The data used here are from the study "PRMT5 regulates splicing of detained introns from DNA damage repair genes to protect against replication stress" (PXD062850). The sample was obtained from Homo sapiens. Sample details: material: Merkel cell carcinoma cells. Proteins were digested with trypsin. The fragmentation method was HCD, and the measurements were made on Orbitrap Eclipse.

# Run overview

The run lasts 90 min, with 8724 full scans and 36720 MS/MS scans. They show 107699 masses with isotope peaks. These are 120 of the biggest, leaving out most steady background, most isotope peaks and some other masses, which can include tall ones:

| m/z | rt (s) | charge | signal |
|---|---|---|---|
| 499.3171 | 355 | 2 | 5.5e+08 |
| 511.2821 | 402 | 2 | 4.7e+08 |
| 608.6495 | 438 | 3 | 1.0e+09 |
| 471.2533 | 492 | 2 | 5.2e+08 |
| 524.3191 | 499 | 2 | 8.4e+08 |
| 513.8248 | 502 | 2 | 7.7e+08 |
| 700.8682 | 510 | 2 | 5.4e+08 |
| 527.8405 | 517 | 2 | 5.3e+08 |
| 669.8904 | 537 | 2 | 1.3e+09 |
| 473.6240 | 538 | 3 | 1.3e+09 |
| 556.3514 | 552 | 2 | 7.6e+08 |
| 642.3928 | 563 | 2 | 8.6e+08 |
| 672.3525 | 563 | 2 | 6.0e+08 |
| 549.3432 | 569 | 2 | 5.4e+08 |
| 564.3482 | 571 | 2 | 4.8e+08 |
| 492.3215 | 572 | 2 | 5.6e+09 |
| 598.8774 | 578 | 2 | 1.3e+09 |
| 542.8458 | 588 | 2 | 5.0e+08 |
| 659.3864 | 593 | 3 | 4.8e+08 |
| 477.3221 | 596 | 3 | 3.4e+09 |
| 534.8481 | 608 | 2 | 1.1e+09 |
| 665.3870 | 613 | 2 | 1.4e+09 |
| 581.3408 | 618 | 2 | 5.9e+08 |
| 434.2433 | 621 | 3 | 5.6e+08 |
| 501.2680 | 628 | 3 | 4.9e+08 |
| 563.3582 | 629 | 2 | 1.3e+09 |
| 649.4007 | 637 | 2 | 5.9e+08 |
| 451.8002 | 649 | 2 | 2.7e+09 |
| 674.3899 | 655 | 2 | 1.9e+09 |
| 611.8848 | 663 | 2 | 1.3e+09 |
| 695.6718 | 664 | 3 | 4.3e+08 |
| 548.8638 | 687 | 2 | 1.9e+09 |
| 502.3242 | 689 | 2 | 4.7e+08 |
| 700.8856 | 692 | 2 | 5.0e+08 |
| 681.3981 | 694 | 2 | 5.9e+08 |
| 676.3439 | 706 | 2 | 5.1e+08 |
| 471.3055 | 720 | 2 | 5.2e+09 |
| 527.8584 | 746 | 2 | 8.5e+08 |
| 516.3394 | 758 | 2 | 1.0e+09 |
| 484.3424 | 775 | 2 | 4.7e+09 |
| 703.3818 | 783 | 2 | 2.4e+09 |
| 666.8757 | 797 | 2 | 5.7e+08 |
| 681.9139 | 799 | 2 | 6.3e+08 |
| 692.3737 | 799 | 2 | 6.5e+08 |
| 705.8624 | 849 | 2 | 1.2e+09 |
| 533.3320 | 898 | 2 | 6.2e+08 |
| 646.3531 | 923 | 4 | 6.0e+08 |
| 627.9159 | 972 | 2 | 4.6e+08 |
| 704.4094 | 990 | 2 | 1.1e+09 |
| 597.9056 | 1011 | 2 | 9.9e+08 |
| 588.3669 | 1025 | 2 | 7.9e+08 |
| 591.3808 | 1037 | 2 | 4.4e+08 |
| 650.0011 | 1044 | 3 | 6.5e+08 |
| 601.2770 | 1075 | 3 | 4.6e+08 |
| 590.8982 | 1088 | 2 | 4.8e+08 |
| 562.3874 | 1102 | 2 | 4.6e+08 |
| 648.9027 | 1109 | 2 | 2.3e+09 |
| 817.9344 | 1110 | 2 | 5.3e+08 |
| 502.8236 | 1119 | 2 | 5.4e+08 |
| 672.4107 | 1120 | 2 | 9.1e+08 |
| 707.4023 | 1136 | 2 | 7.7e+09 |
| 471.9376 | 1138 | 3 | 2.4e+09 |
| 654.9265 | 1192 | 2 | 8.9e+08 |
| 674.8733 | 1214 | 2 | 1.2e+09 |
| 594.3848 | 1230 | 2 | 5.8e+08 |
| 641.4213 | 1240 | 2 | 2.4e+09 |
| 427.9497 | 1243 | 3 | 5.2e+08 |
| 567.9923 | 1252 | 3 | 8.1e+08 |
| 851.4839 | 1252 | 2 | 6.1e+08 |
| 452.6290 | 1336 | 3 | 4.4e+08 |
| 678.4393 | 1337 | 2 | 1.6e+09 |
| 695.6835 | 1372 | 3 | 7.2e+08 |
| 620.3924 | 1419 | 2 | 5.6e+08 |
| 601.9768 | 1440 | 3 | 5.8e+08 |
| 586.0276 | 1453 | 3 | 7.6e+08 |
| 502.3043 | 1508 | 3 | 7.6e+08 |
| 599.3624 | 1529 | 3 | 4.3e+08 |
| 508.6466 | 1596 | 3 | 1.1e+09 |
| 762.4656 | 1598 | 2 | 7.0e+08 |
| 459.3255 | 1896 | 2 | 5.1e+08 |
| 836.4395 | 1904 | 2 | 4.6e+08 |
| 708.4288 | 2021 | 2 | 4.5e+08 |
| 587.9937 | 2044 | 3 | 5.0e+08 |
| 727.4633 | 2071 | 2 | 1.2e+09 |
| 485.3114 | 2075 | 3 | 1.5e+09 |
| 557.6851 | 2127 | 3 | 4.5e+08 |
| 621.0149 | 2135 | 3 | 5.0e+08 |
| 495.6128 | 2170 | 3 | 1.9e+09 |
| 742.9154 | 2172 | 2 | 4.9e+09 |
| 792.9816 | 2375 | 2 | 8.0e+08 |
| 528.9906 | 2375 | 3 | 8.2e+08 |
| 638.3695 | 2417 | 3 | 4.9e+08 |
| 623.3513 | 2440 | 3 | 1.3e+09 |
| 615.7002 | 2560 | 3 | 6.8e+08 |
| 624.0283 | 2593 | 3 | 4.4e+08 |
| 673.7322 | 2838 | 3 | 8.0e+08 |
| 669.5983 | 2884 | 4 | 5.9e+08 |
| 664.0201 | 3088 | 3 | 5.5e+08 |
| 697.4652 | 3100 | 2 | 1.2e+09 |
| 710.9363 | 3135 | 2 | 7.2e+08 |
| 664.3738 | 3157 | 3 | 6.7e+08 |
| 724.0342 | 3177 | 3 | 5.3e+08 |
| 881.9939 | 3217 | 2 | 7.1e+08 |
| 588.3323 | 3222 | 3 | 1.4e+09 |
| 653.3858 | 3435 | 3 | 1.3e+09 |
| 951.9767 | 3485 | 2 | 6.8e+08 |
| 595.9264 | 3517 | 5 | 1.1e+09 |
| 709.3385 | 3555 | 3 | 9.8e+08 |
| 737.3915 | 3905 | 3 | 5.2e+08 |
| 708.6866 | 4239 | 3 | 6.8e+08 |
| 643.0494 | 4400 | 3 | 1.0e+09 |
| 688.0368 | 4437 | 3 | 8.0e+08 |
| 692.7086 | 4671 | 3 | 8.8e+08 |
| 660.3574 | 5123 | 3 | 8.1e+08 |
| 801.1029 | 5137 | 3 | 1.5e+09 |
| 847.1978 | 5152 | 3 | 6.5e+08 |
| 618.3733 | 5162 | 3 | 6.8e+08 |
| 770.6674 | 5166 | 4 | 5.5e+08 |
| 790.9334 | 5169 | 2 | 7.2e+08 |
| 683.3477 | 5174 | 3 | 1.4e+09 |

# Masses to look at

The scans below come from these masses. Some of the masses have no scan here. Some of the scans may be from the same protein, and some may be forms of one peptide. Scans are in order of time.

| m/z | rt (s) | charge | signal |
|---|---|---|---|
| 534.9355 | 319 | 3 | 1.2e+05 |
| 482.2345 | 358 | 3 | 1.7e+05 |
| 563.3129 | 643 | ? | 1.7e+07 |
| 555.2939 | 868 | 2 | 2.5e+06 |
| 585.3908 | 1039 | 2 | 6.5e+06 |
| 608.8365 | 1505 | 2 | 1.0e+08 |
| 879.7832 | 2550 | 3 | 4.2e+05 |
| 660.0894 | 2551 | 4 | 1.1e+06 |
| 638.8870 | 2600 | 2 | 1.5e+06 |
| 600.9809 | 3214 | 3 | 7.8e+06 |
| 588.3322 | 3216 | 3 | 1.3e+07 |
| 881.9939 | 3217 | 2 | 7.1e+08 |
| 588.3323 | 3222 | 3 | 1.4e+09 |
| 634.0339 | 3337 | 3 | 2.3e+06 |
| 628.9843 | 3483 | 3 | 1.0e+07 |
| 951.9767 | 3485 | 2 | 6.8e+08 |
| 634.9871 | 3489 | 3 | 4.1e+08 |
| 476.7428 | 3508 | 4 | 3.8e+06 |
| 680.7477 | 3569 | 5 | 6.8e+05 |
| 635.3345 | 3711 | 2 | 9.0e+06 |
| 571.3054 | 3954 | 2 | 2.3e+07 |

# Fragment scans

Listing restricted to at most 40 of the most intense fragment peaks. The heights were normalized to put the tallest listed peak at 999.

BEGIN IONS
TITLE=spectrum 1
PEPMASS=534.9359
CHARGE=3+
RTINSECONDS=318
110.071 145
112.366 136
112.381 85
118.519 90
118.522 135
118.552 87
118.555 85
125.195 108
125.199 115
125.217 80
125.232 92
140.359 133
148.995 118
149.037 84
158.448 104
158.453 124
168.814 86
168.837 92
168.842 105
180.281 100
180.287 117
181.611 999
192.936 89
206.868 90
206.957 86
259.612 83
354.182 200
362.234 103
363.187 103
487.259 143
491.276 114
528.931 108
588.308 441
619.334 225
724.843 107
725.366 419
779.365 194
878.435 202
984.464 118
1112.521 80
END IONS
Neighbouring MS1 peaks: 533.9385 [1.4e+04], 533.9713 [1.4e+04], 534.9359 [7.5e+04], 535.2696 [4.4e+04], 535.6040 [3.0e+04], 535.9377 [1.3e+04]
Leading candidate: (tmtpro)-GEQC(cam)VHTASGPR, probability 99%
Source protein: Neurogenic locus notch homolog protein 2 (NOTCH2, Q04721)
Fragment annotation: 588.308 y6, 725.366 y7, 619.334 b3, 878.435 b5, 354.182 y7-H2O++, 779.365 b4, 110.071 imm H, 487.259 y5, 984.464 y9, 491.276 b2, 528.931 precursor-H2O+++, 363.187 y7++, 362.234 b1, 1112.521 y10

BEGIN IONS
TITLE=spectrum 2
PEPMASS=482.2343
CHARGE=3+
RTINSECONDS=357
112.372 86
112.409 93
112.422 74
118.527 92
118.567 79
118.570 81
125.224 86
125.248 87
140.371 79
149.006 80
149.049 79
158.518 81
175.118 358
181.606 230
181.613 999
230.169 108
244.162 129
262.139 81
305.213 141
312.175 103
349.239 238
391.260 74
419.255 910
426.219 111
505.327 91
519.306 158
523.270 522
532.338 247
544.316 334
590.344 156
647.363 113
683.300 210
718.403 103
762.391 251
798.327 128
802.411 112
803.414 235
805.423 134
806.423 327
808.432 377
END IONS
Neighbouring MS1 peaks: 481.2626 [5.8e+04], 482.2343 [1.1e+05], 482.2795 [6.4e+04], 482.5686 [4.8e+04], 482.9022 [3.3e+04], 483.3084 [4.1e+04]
Leading candidate: (tmtpro)-NIDDC(cam)PNHR, probability 99%
Source protein: Neurogenic locus notch homolog protein 2 (NOTCH2, Q04721)
Fragment annotation: 419.255 b1, 523.270 y4, 175.118 y1, 762.391 b4, 532.338 b2, 683.300 y5, 305.213 intact tag, 798.327 y6, 647.363 b3, 426.219 y3, 312.175 y2, 262.139 y4++, 391.260 a1

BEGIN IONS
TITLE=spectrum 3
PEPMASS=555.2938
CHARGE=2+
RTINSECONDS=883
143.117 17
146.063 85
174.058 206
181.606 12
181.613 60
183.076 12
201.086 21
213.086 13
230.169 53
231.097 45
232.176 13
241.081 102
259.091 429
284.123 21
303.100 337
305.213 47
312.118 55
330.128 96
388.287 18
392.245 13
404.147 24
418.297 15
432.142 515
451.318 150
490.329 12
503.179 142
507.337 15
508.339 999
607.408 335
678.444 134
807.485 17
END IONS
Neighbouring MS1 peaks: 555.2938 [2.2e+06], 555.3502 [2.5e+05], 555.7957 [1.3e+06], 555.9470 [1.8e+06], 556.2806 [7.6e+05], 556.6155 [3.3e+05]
Leading candidate: (ac)-MEDLGAK(tmtpro), probability 25%; else (ac)-MEDIGAK(tmtpro), probability 5%
Leucine and isoleucine cannot be told apart here.
Source protein: TBC1 domain family member 9B (TBC1D9B, Q66K14) (or a close relative), if the peptide is right
Fragment annotation (top candidate): 303.100 b2, 174.058 b1, 451.318 y1, 146.063 a1, 305.213 intact tag, 807.485 y5

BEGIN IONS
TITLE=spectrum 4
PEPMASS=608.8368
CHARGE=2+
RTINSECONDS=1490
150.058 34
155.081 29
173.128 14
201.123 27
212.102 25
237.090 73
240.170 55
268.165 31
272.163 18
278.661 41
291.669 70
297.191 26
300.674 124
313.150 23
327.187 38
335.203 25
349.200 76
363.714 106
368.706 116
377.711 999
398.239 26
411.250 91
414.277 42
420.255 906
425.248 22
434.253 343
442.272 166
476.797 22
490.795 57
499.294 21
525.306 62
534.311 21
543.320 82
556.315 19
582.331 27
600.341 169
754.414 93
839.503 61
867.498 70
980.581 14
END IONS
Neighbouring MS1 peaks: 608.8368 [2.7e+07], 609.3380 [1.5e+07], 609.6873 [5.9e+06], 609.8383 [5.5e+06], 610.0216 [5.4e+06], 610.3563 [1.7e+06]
Leading candidate: (tmtpro)-HTGPGILSM, probability 65%; else (tmtpro)-HTGPGLLSM, probability 35%
Leucine and isoleucine cannot be told apart here.
Source protein: Peptidyl-prolyl cis-trans isomerase A (PPIA, P62937) (or a close relative)
Fragment annotation (top candidate): 377.711 b5++, 434.253 b6++, 600.341 b3, 442.272 b1, 368.706 b5-H2O++, 754.414 b5, 543.320 b2, 349.200 b4++, 237.090 y2, 867.498 b6, 525.306 b2-H2O, 839.503 a6, 490.795 b7++, 414.277 a1, 150.058 y1, 268.165 PGI internal, 155.081 GP internal, 582.331 b3-H2O, 201.123 LS internal, 212.102 GPG internal, 313.150 TGPG internal, 425.248 b6-H2O++, 534.311 b8++, 173.128 LS-CO internal, 980.581 b7

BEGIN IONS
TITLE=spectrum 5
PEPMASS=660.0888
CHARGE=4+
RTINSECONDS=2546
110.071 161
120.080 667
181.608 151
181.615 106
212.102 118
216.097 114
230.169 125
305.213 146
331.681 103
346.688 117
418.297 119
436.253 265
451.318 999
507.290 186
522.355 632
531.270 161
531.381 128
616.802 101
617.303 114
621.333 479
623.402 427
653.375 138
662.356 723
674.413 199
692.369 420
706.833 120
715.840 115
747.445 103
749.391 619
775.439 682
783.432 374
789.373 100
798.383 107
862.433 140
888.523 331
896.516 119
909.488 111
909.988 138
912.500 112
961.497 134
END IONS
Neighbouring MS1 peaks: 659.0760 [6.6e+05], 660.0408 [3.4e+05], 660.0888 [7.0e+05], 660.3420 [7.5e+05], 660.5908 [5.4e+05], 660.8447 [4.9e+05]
Leading candidate: (tmtpro)-MANAGPNTNGSQFFIC(cam)TAK(tmtpro), probability 99%
Source protein: Peptidyl-prolyl cis-trans isomerase A (PPIA, P62937) (or a close relative)
Fragment annotation: 451.318 y1, 120.080 imm F, 522.355 y2, 749.391 b5, 621.333 b3, 623.402 y3, 692.369 b4, 783.432 y4, 436.253 b1, 507.290 b2, 305.213 intact tag, 896.516 y5, 212.102 PN internal, 216.097 NT internal

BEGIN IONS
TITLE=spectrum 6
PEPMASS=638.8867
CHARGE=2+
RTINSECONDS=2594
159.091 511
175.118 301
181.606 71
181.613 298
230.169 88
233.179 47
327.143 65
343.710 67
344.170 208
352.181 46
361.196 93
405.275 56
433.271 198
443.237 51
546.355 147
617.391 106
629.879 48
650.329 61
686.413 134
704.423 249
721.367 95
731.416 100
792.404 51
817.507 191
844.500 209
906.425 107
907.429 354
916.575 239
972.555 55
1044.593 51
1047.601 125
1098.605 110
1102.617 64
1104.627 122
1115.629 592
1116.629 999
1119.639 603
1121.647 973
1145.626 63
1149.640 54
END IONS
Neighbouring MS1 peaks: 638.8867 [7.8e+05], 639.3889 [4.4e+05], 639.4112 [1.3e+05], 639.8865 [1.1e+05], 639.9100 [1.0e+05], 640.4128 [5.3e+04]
Leading candidate: (tmtpro)-QIASLVWR, probability 99%
Source protein: WD repeat and FYVE domain-containing protein 3 (WDFY3, Q8IZQ1)
Fragment annotation: 159.091 imm W, 175.118 y1, 704.423 b4, 916.575 b6, 844.500 y7, 344.170 y2-NH3, 433.271 b1, 817.507 b5, 546.355 b2, 686.413 b4-H2O, 617.391 b3, 731.416 y6, 361.196 y2, 405.275 a1, 443.237 y3-NH3, 629.879 precursor-H2O++

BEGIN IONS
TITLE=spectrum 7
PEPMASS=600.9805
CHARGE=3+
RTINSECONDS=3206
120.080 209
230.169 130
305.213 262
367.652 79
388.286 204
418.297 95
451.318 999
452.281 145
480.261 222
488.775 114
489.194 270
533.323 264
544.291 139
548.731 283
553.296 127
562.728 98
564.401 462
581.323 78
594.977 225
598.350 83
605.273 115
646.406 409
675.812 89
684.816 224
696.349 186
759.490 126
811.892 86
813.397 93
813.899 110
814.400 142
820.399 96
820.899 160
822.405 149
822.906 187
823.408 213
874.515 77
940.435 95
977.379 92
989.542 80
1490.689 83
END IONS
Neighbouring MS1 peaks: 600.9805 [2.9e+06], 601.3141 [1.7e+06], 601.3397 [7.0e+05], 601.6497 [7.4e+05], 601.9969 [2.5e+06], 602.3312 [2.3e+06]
Leading candidate: unassigned

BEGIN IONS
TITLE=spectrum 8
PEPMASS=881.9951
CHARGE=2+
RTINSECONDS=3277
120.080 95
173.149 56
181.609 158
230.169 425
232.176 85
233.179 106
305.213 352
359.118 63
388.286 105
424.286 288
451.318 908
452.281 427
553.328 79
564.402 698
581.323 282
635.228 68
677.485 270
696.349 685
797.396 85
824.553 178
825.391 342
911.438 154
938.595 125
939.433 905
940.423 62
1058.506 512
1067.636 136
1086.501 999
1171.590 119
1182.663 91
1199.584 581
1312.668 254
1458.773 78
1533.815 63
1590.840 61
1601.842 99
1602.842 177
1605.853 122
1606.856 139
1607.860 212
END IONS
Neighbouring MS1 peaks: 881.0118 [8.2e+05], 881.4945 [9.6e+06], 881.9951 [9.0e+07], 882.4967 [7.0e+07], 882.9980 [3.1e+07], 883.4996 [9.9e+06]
Leading candidate: (tmtpro)-FEDENFILK(tmtpro), probability 99%
Source protein: Peptidyl-prolyl cis-trans isomerase A (PPIA, P62937)
Fragment annotation: 1086.501 b6, 451.318 y1, 939.433 b5, 564.402 y2, 696.349 b3, 1199.584 b7, 1058.506 a6, 452.281 b1, 305.213 intact tag, 825.391 b4, 424.286 a1, 581.323 b2, 677.485 y3, 1312.668 b8, 824.553 y4, 911.438 a5, 1067.636 y6, 938.595 y5, 1171.590 a7, 120.080 imm F, 1182.663 y7, 797.396 a4, 553.328 a2, 359.118 DEN internal

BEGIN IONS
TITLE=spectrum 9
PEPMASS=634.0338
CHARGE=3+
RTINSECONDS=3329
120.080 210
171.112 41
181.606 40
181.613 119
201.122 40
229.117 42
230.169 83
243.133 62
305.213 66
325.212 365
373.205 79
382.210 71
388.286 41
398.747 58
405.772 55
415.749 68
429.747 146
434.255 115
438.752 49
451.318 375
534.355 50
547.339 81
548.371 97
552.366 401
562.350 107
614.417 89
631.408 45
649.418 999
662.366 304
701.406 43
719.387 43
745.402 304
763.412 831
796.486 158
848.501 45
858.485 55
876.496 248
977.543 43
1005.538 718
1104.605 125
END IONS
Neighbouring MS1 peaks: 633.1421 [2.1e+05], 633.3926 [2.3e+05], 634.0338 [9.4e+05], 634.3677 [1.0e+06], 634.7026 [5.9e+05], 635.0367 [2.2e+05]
Leading candidate: (tmtpro)-ELDTIEVFPTK(tmtpro), probability 99%
Source protein: Alpha/beta hydrolase domain-containing protein 17A (ABHD17A, Q96GS6)
Fragment annotation: 649.418 y3, 763.412 b4, 1005.538 b6, 552.366 y2, 451.318 y1, 325.212 y3++, 662.366 b3, 745.402 b4-H2O, 876.496 b5, 120.080 imm F, 796.486 y4, 1104.605 b7, 434.255 b1, 547.339 b2, 305.213 intact tag, 243.133 IE internal, 398.747 y4++, 858.485 b5-H2O, 534.355 y2-H2O, 848.501 a5, 631.408 y3-H2O, 977.543 a6, 229.117 LD internal, 201.122 LD-CO internal

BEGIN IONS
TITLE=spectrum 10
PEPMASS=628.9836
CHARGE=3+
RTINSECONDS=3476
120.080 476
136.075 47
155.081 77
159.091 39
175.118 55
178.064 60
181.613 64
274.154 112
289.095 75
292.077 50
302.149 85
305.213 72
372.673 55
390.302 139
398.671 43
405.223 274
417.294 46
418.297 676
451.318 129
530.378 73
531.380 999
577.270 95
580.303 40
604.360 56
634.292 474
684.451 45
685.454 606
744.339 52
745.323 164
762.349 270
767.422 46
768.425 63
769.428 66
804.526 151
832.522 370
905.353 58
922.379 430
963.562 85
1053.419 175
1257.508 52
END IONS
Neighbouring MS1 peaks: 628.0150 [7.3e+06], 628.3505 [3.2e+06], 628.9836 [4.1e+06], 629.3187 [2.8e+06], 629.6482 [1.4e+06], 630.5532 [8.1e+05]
Leading candidate: (tmtpro)-IIPGFMC(cam)QGGDFT(-h2o)R, probability 85%
Source protein: Peptidyl-prolyl cis-trans isomerase A (PPIA, P62937) (or a close relative)
Fragment annotation: 531.380 b2, 418.297 b1, 685.454 b4, 120.080 imm F, 634.292 y6, 922.379 y8, 832.522 b5, 405.223 y3, 762.349 y7, 1053.419 y9, 745.323 y7-NH3, 804.526 a5, 390.302 a1, 577.270 y5, 302.149 PGF internal, 963.562 b6, 155.081 PG internal, 289.095 C(cam)Q internal, 305.213 intact tag, 905.353 y8-NH3, 175.118 y1, 372.673 y7-H2O++, 744.339 y7-H2O, 1257.508 y11, 292.077 MC(cam) internal

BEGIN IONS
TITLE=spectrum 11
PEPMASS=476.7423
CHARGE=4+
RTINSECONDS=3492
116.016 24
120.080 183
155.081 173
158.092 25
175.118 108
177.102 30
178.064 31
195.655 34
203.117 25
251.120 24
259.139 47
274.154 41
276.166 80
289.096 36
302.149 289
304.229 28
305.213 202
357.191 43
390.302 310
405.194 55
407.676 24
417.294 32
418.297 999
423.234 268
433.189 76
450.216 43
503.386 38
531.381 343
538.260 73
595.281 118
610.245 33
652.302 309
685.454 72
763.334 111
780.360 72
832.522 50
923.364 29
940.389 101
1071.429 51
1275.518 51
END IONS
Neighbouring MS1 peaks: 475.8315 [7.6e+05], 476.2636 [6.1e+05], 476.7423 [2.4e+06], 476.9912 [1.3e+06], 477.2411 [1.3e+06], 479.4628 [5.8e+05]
Leading candidate: (tmtpro)-IIPGFMC(cam)QGGDFTR via the M+1 peak, probability 99%
Source protein: Peptidyl-prolyl cis-trans isomerase A (PPIA, P62937) (or a close relative)
Fragment annotation: 418.297 b1, 531.381 b2, 390.302 a1, 652.302 y6, 302.149 PGF internal, 423.234 y3, 305.213 intact tag, 120.080 imm F, 155.081 PG internal, 595.281 y5, 763.334 y7-NH3, 175.118 y1, 940.389 y8, 276.166 y2, 433.189 PGFM internal, 538.260 y4, 685.454 b4, 780.360 y7, 1275.518 y11, 1071.429 y9, 832.522 b5, 259.139 y2-NH3, 503.386 a2, 289.096 C(cam)Q internal, 923.364 y8-NH3, 158.092 y1-NH3, 203.117 y3-H2O++

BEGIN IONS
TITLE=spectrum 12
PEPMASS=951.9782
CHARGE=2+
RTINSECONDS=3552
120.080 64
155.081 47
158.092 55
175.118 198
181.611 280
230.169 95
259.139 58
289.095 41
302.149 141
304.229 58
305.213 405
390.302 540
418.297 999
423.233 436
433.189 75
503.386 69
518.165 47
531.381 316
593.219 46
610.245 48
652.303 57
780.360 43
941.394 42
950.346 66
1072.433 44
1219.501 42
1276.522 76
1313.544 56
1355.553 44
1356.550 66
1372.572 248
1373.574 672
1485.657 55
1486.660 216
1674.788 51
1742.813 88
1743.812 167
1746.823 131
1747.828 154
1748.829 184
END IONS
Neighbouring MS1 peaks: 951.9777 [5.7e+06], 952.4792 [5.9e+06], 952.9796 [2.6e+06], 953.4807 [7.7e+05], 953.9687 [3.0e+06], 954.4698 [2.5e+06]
Compared with scan 10, the neutral mass is about 18.01 Da heavier. Recurring here: scan 10's b1, b2 and y1. Moved by the same mass: scan 10's y3 to 423.233, y6 to 652.303, y7 to 780.360.
Leading candidate: (tmtpro)-IIPGFMC(cam)QGGDFTR, probability 90%
Source protein: Peptidyl-prolyl cis-trans isomerase A (PPIA, P62937) (or a close relative)
Fragment annotation: 418.297 b1, 390.302 a1, 423.233 y3, 305.213 intact tag, 531.381 b2, 1372.572 y12, 175.118 y1, 302.149 PGF internal, 433.189 PGFM internal, 503.386 a2, 1356.550 y12-NH3 M+1, 120.080 imm F, 259.139 y2-NH3, 652.303 y6, 1485.657 y13, 158.092 y1-NH3, 155.081 PG internal, 593.219 PGFMC(cam) internal, 1355.553 y12-NH3, 780.360 y7, 289.095 C(cam)Q internal

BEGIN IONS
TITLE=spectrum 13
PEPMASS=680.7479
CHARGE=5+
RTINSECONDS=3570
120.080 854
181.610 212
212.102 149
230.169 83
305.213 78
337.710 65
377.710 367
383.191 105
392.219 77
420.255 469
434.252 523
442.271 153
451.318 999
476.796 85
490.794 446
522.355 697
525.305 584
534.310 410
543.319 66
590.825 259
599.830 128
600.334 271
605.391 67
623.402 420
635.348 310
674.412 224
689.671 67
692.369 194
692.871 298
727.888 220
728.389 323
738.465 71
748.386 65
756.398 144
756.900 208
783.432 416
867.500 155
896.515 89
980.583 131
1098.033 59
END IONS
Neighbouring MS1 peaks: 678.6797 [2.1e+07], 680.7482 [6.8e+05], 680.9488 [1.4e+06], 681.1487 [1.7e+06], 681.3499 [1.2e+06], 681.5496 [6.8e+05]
Relative to scan 5, the neutral mass is about 762.38 Da heavier. The peaks in common include that scan's y1, y2, y3, y4 and y5.
Leading candidate: (tmtpro)-HTGPGILSMANAGPNTNGSQFFIC(cam)TAK(tmtpro), probability 90%
Source protein: Peptidyl-prolyl cis-trans isomerase A (PPIA, P62937)
Fragment annotation: 451.318 y1, 120.080 imm F, 522.355 y2, 525.305 b2-H2O, 434.252 b6++, 490.794 b7++, 623.402 y3, 783.432 y4, 534.310 b8++, 377.710 b5++, 728.389 b12++ M+1, 635.348 b10++, 692.871 b11++ M+1, 600.334 b3, 590.825 b9-H2O++, 727.888 b12++, 756.900 b13++ M+1, 692.369 b11++, 867.500 b6, 442.271 b1, 212.102 PN internal, 756.398 b13++, 980.583 b7, 599.830 b9++, 896.515 y5, 305.213 intact tag, 392.219 y4++, 605.391 y3-H2O, 543.319 b2

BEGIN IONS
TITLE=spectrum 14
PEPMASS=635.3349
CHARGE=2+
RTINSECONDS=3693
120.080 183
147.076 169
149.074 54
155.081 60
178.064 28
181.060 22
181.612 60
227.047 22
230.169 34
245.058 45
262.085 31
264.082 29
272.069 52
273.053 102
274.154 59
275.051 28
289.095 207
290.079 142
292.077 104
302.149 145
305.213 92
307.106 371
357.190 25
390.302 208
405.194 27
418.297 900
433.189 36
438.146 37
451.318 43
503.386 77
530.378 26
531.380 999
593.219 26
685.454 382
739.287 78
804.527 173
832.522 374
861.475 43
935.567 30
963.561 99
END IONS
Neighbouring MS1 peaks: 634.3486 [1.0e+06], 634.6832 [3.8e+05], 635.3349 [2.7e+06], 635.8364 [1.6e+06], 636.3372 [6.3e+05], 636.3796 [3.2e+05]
Compared with scan 12, the neutral mass is about 633.29 Da lighter. The peaks in common include scan 12's b1 and b2. Moved by the same mass: scan 12's y7 to 147.076 (y1 here), y12 to 739.287 (y6 here).
Leading candidate: (tmtpro)-IIPGFMC(cam)Q, probability 99%
Source protein: Peptidyl-prolyl cis-trans isomerase A (PPIA, P62937) (or a close relative)
Fragment annotation: 531.380 b2, 418.297 b1, 685.454 b4, 832.522 b5, 307.106 y2, 390.302 a1, 289.095 y2-H2O, 120.080 imm F, 804.527 a5, 147.076 y1, 302.149 PGF internal, 290.079 y2-NH3, 292.077 MC(cam) internal, 963.561 b6, 305.213 intact tag, 739.287 y6, 503.386 a2, 155.081 PG internal, 438.146 y3, 433.189 PGFM internal, 935.567 a6, 264.082 MC(cam)-CO internal, 593.219 PGFMC(cam) internal

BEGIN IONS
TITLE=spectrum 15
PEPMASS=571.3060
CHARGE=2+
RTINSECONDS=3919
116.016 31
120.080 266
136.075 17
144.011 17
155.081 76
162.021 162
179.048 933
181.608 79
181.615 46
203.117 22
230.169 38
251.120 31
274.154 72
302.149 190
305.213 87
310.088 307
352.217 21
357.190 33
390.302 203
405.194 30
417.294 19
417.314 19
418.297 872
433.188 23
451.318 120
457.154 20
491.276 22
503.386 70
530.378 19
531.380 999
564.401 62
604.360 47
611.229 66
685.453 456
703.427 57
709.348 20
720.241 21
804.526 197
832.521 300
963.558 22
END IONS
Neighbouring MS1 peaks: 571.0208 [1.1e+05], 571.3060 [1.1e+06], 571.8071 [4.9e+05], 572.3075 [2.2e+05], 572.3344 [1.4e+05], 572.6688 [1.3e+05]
Relative to scan 14, this peptide measures about 128.06 Da lighter. Recurring here: scan 14's b1, b2, b4, b5 and b6. Moved by the same mass: scan 14's y2 to 179.048 (y1 here), y3 to 310.088 (y2 here), y6 to 611.229 (y5 here).
Leading candidate: (tmtpro)-IIPGFMC(cam), probability 95%
Source protein: Peptidyl-prolyl cis-trans isomerase A (PPIA, P62937) (or a close relative)
Fragment annotation: 531.380 b2, 179.048 y1, 418.297 b1, 685.453 b4, 310.088 y2, 832.521 b5, 120.080 imm F, 390.302 a1, 804.526 a5, 302.149 PGF internal, 305.213 intact tag, 155.081 PG internal, 503.386 a2, 611.229 y5, 433.188 PGFM internal, 963.558 b6, 457.154 y3

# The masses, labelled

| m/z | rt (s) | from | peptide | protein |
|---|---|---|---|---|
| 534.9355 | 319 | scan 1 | (tmtpro)-GEQC(cam)VHTASGPR | NOTCH2 |
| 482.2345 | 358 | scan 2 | (tmtpro)-NIDDC(cam)PNHR | NOTCH2 |
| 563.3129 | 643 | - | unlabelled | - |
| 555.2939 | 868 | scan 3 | (ac)-MEDLGAK(tmtpro) (only a guess) | TBC1D9B (or a close relative), if the peptide is right |
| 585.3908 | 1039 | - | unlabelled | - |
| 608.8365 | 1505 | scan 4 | (tmtpro)-HTGPGILSM (I or L uncertain) | PPIA (or a close relative) |
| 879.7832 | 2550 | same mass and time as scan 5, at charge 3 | (tmtpro)-MANAGPNTNGSQFFIC(cam)TAK(tmtpro) | PPIA (or a close relative) |
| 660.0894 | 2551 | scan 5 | (tmtpro)-MANAGPNTNGSQFFIC(cam)TAK(tmtpro) | PPIA (or a close relative) |
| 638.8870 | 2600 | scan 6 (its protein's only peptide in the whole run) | (tmtpro)-QIASLVWR | WDFY3 (rests on one peptide) |
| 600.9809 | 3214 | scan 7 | unlabelled | - |
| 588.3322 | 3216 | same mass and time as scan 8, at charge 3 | (tmtpro)-FEDENFILK(tmtpro) | PPIA |
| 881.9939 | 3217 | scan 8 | (tmtpro)-FEDENFILK(tmtpro) | PPIA |
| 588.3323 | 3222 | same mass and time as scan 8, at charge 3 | (tmtpro)-FEDENFILK(tmtpro) | PPIA |
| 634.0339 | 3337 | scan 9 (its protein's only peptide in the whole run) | (tmtpro)-ELDTIEVFPTK(tmtpro) | ABHD17A (rests on one peptide) |
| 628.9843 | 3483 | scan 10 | (tmtpro)-IIPGFMC(cam)QGGDFT(-h2o)R | PPIA (or a close relative) |
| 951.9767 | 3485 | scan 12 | (tmtpro)-IIPGFMC(cam)QGGDFTR | PPIA (or a close relative) |
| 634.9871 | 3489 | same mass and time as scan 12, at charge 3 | (tmtpro)-IIPGFMC(cam)QGGDFTR | PPIA (or a close relative) |
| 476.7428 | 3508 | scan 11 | (tmtpro)-IIPGFMC(cam)QGGDFTR via the M+1 peak | PPIA (or a close relative) |
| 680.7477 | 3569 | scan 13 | (tmtpro)-HTGPGILSMANAGPNTNGSQFFIC(cam)TAK(tmtpro) | PPIA |
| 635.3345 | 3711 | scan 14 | (tmtpro)-IIPGFMC(cam)Q | PPIA (or a close relative) |
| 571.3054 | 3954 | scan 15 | (tmtpro)-IIPGFMC(cam) | PPIA (or a close relative) |

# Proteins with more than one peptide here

- Scans 1 and 2: 2 peptides of Neurogenic locus notch homolog protein 2 (NOTCH2, Q04721). These scans cover residues 260-268 and 1354-1365 of its 2471 residues.
- Scans 4, 5, 8, 10, 11, 12, 13, 14 and 15: 7 peptides of Peptidyl-prolyl cis-trans isomerase A (PPIA, P62937). These scans cover residues 56-69 and 83-118 of its 165 residues. 5 of the peptides could also come from a close relative.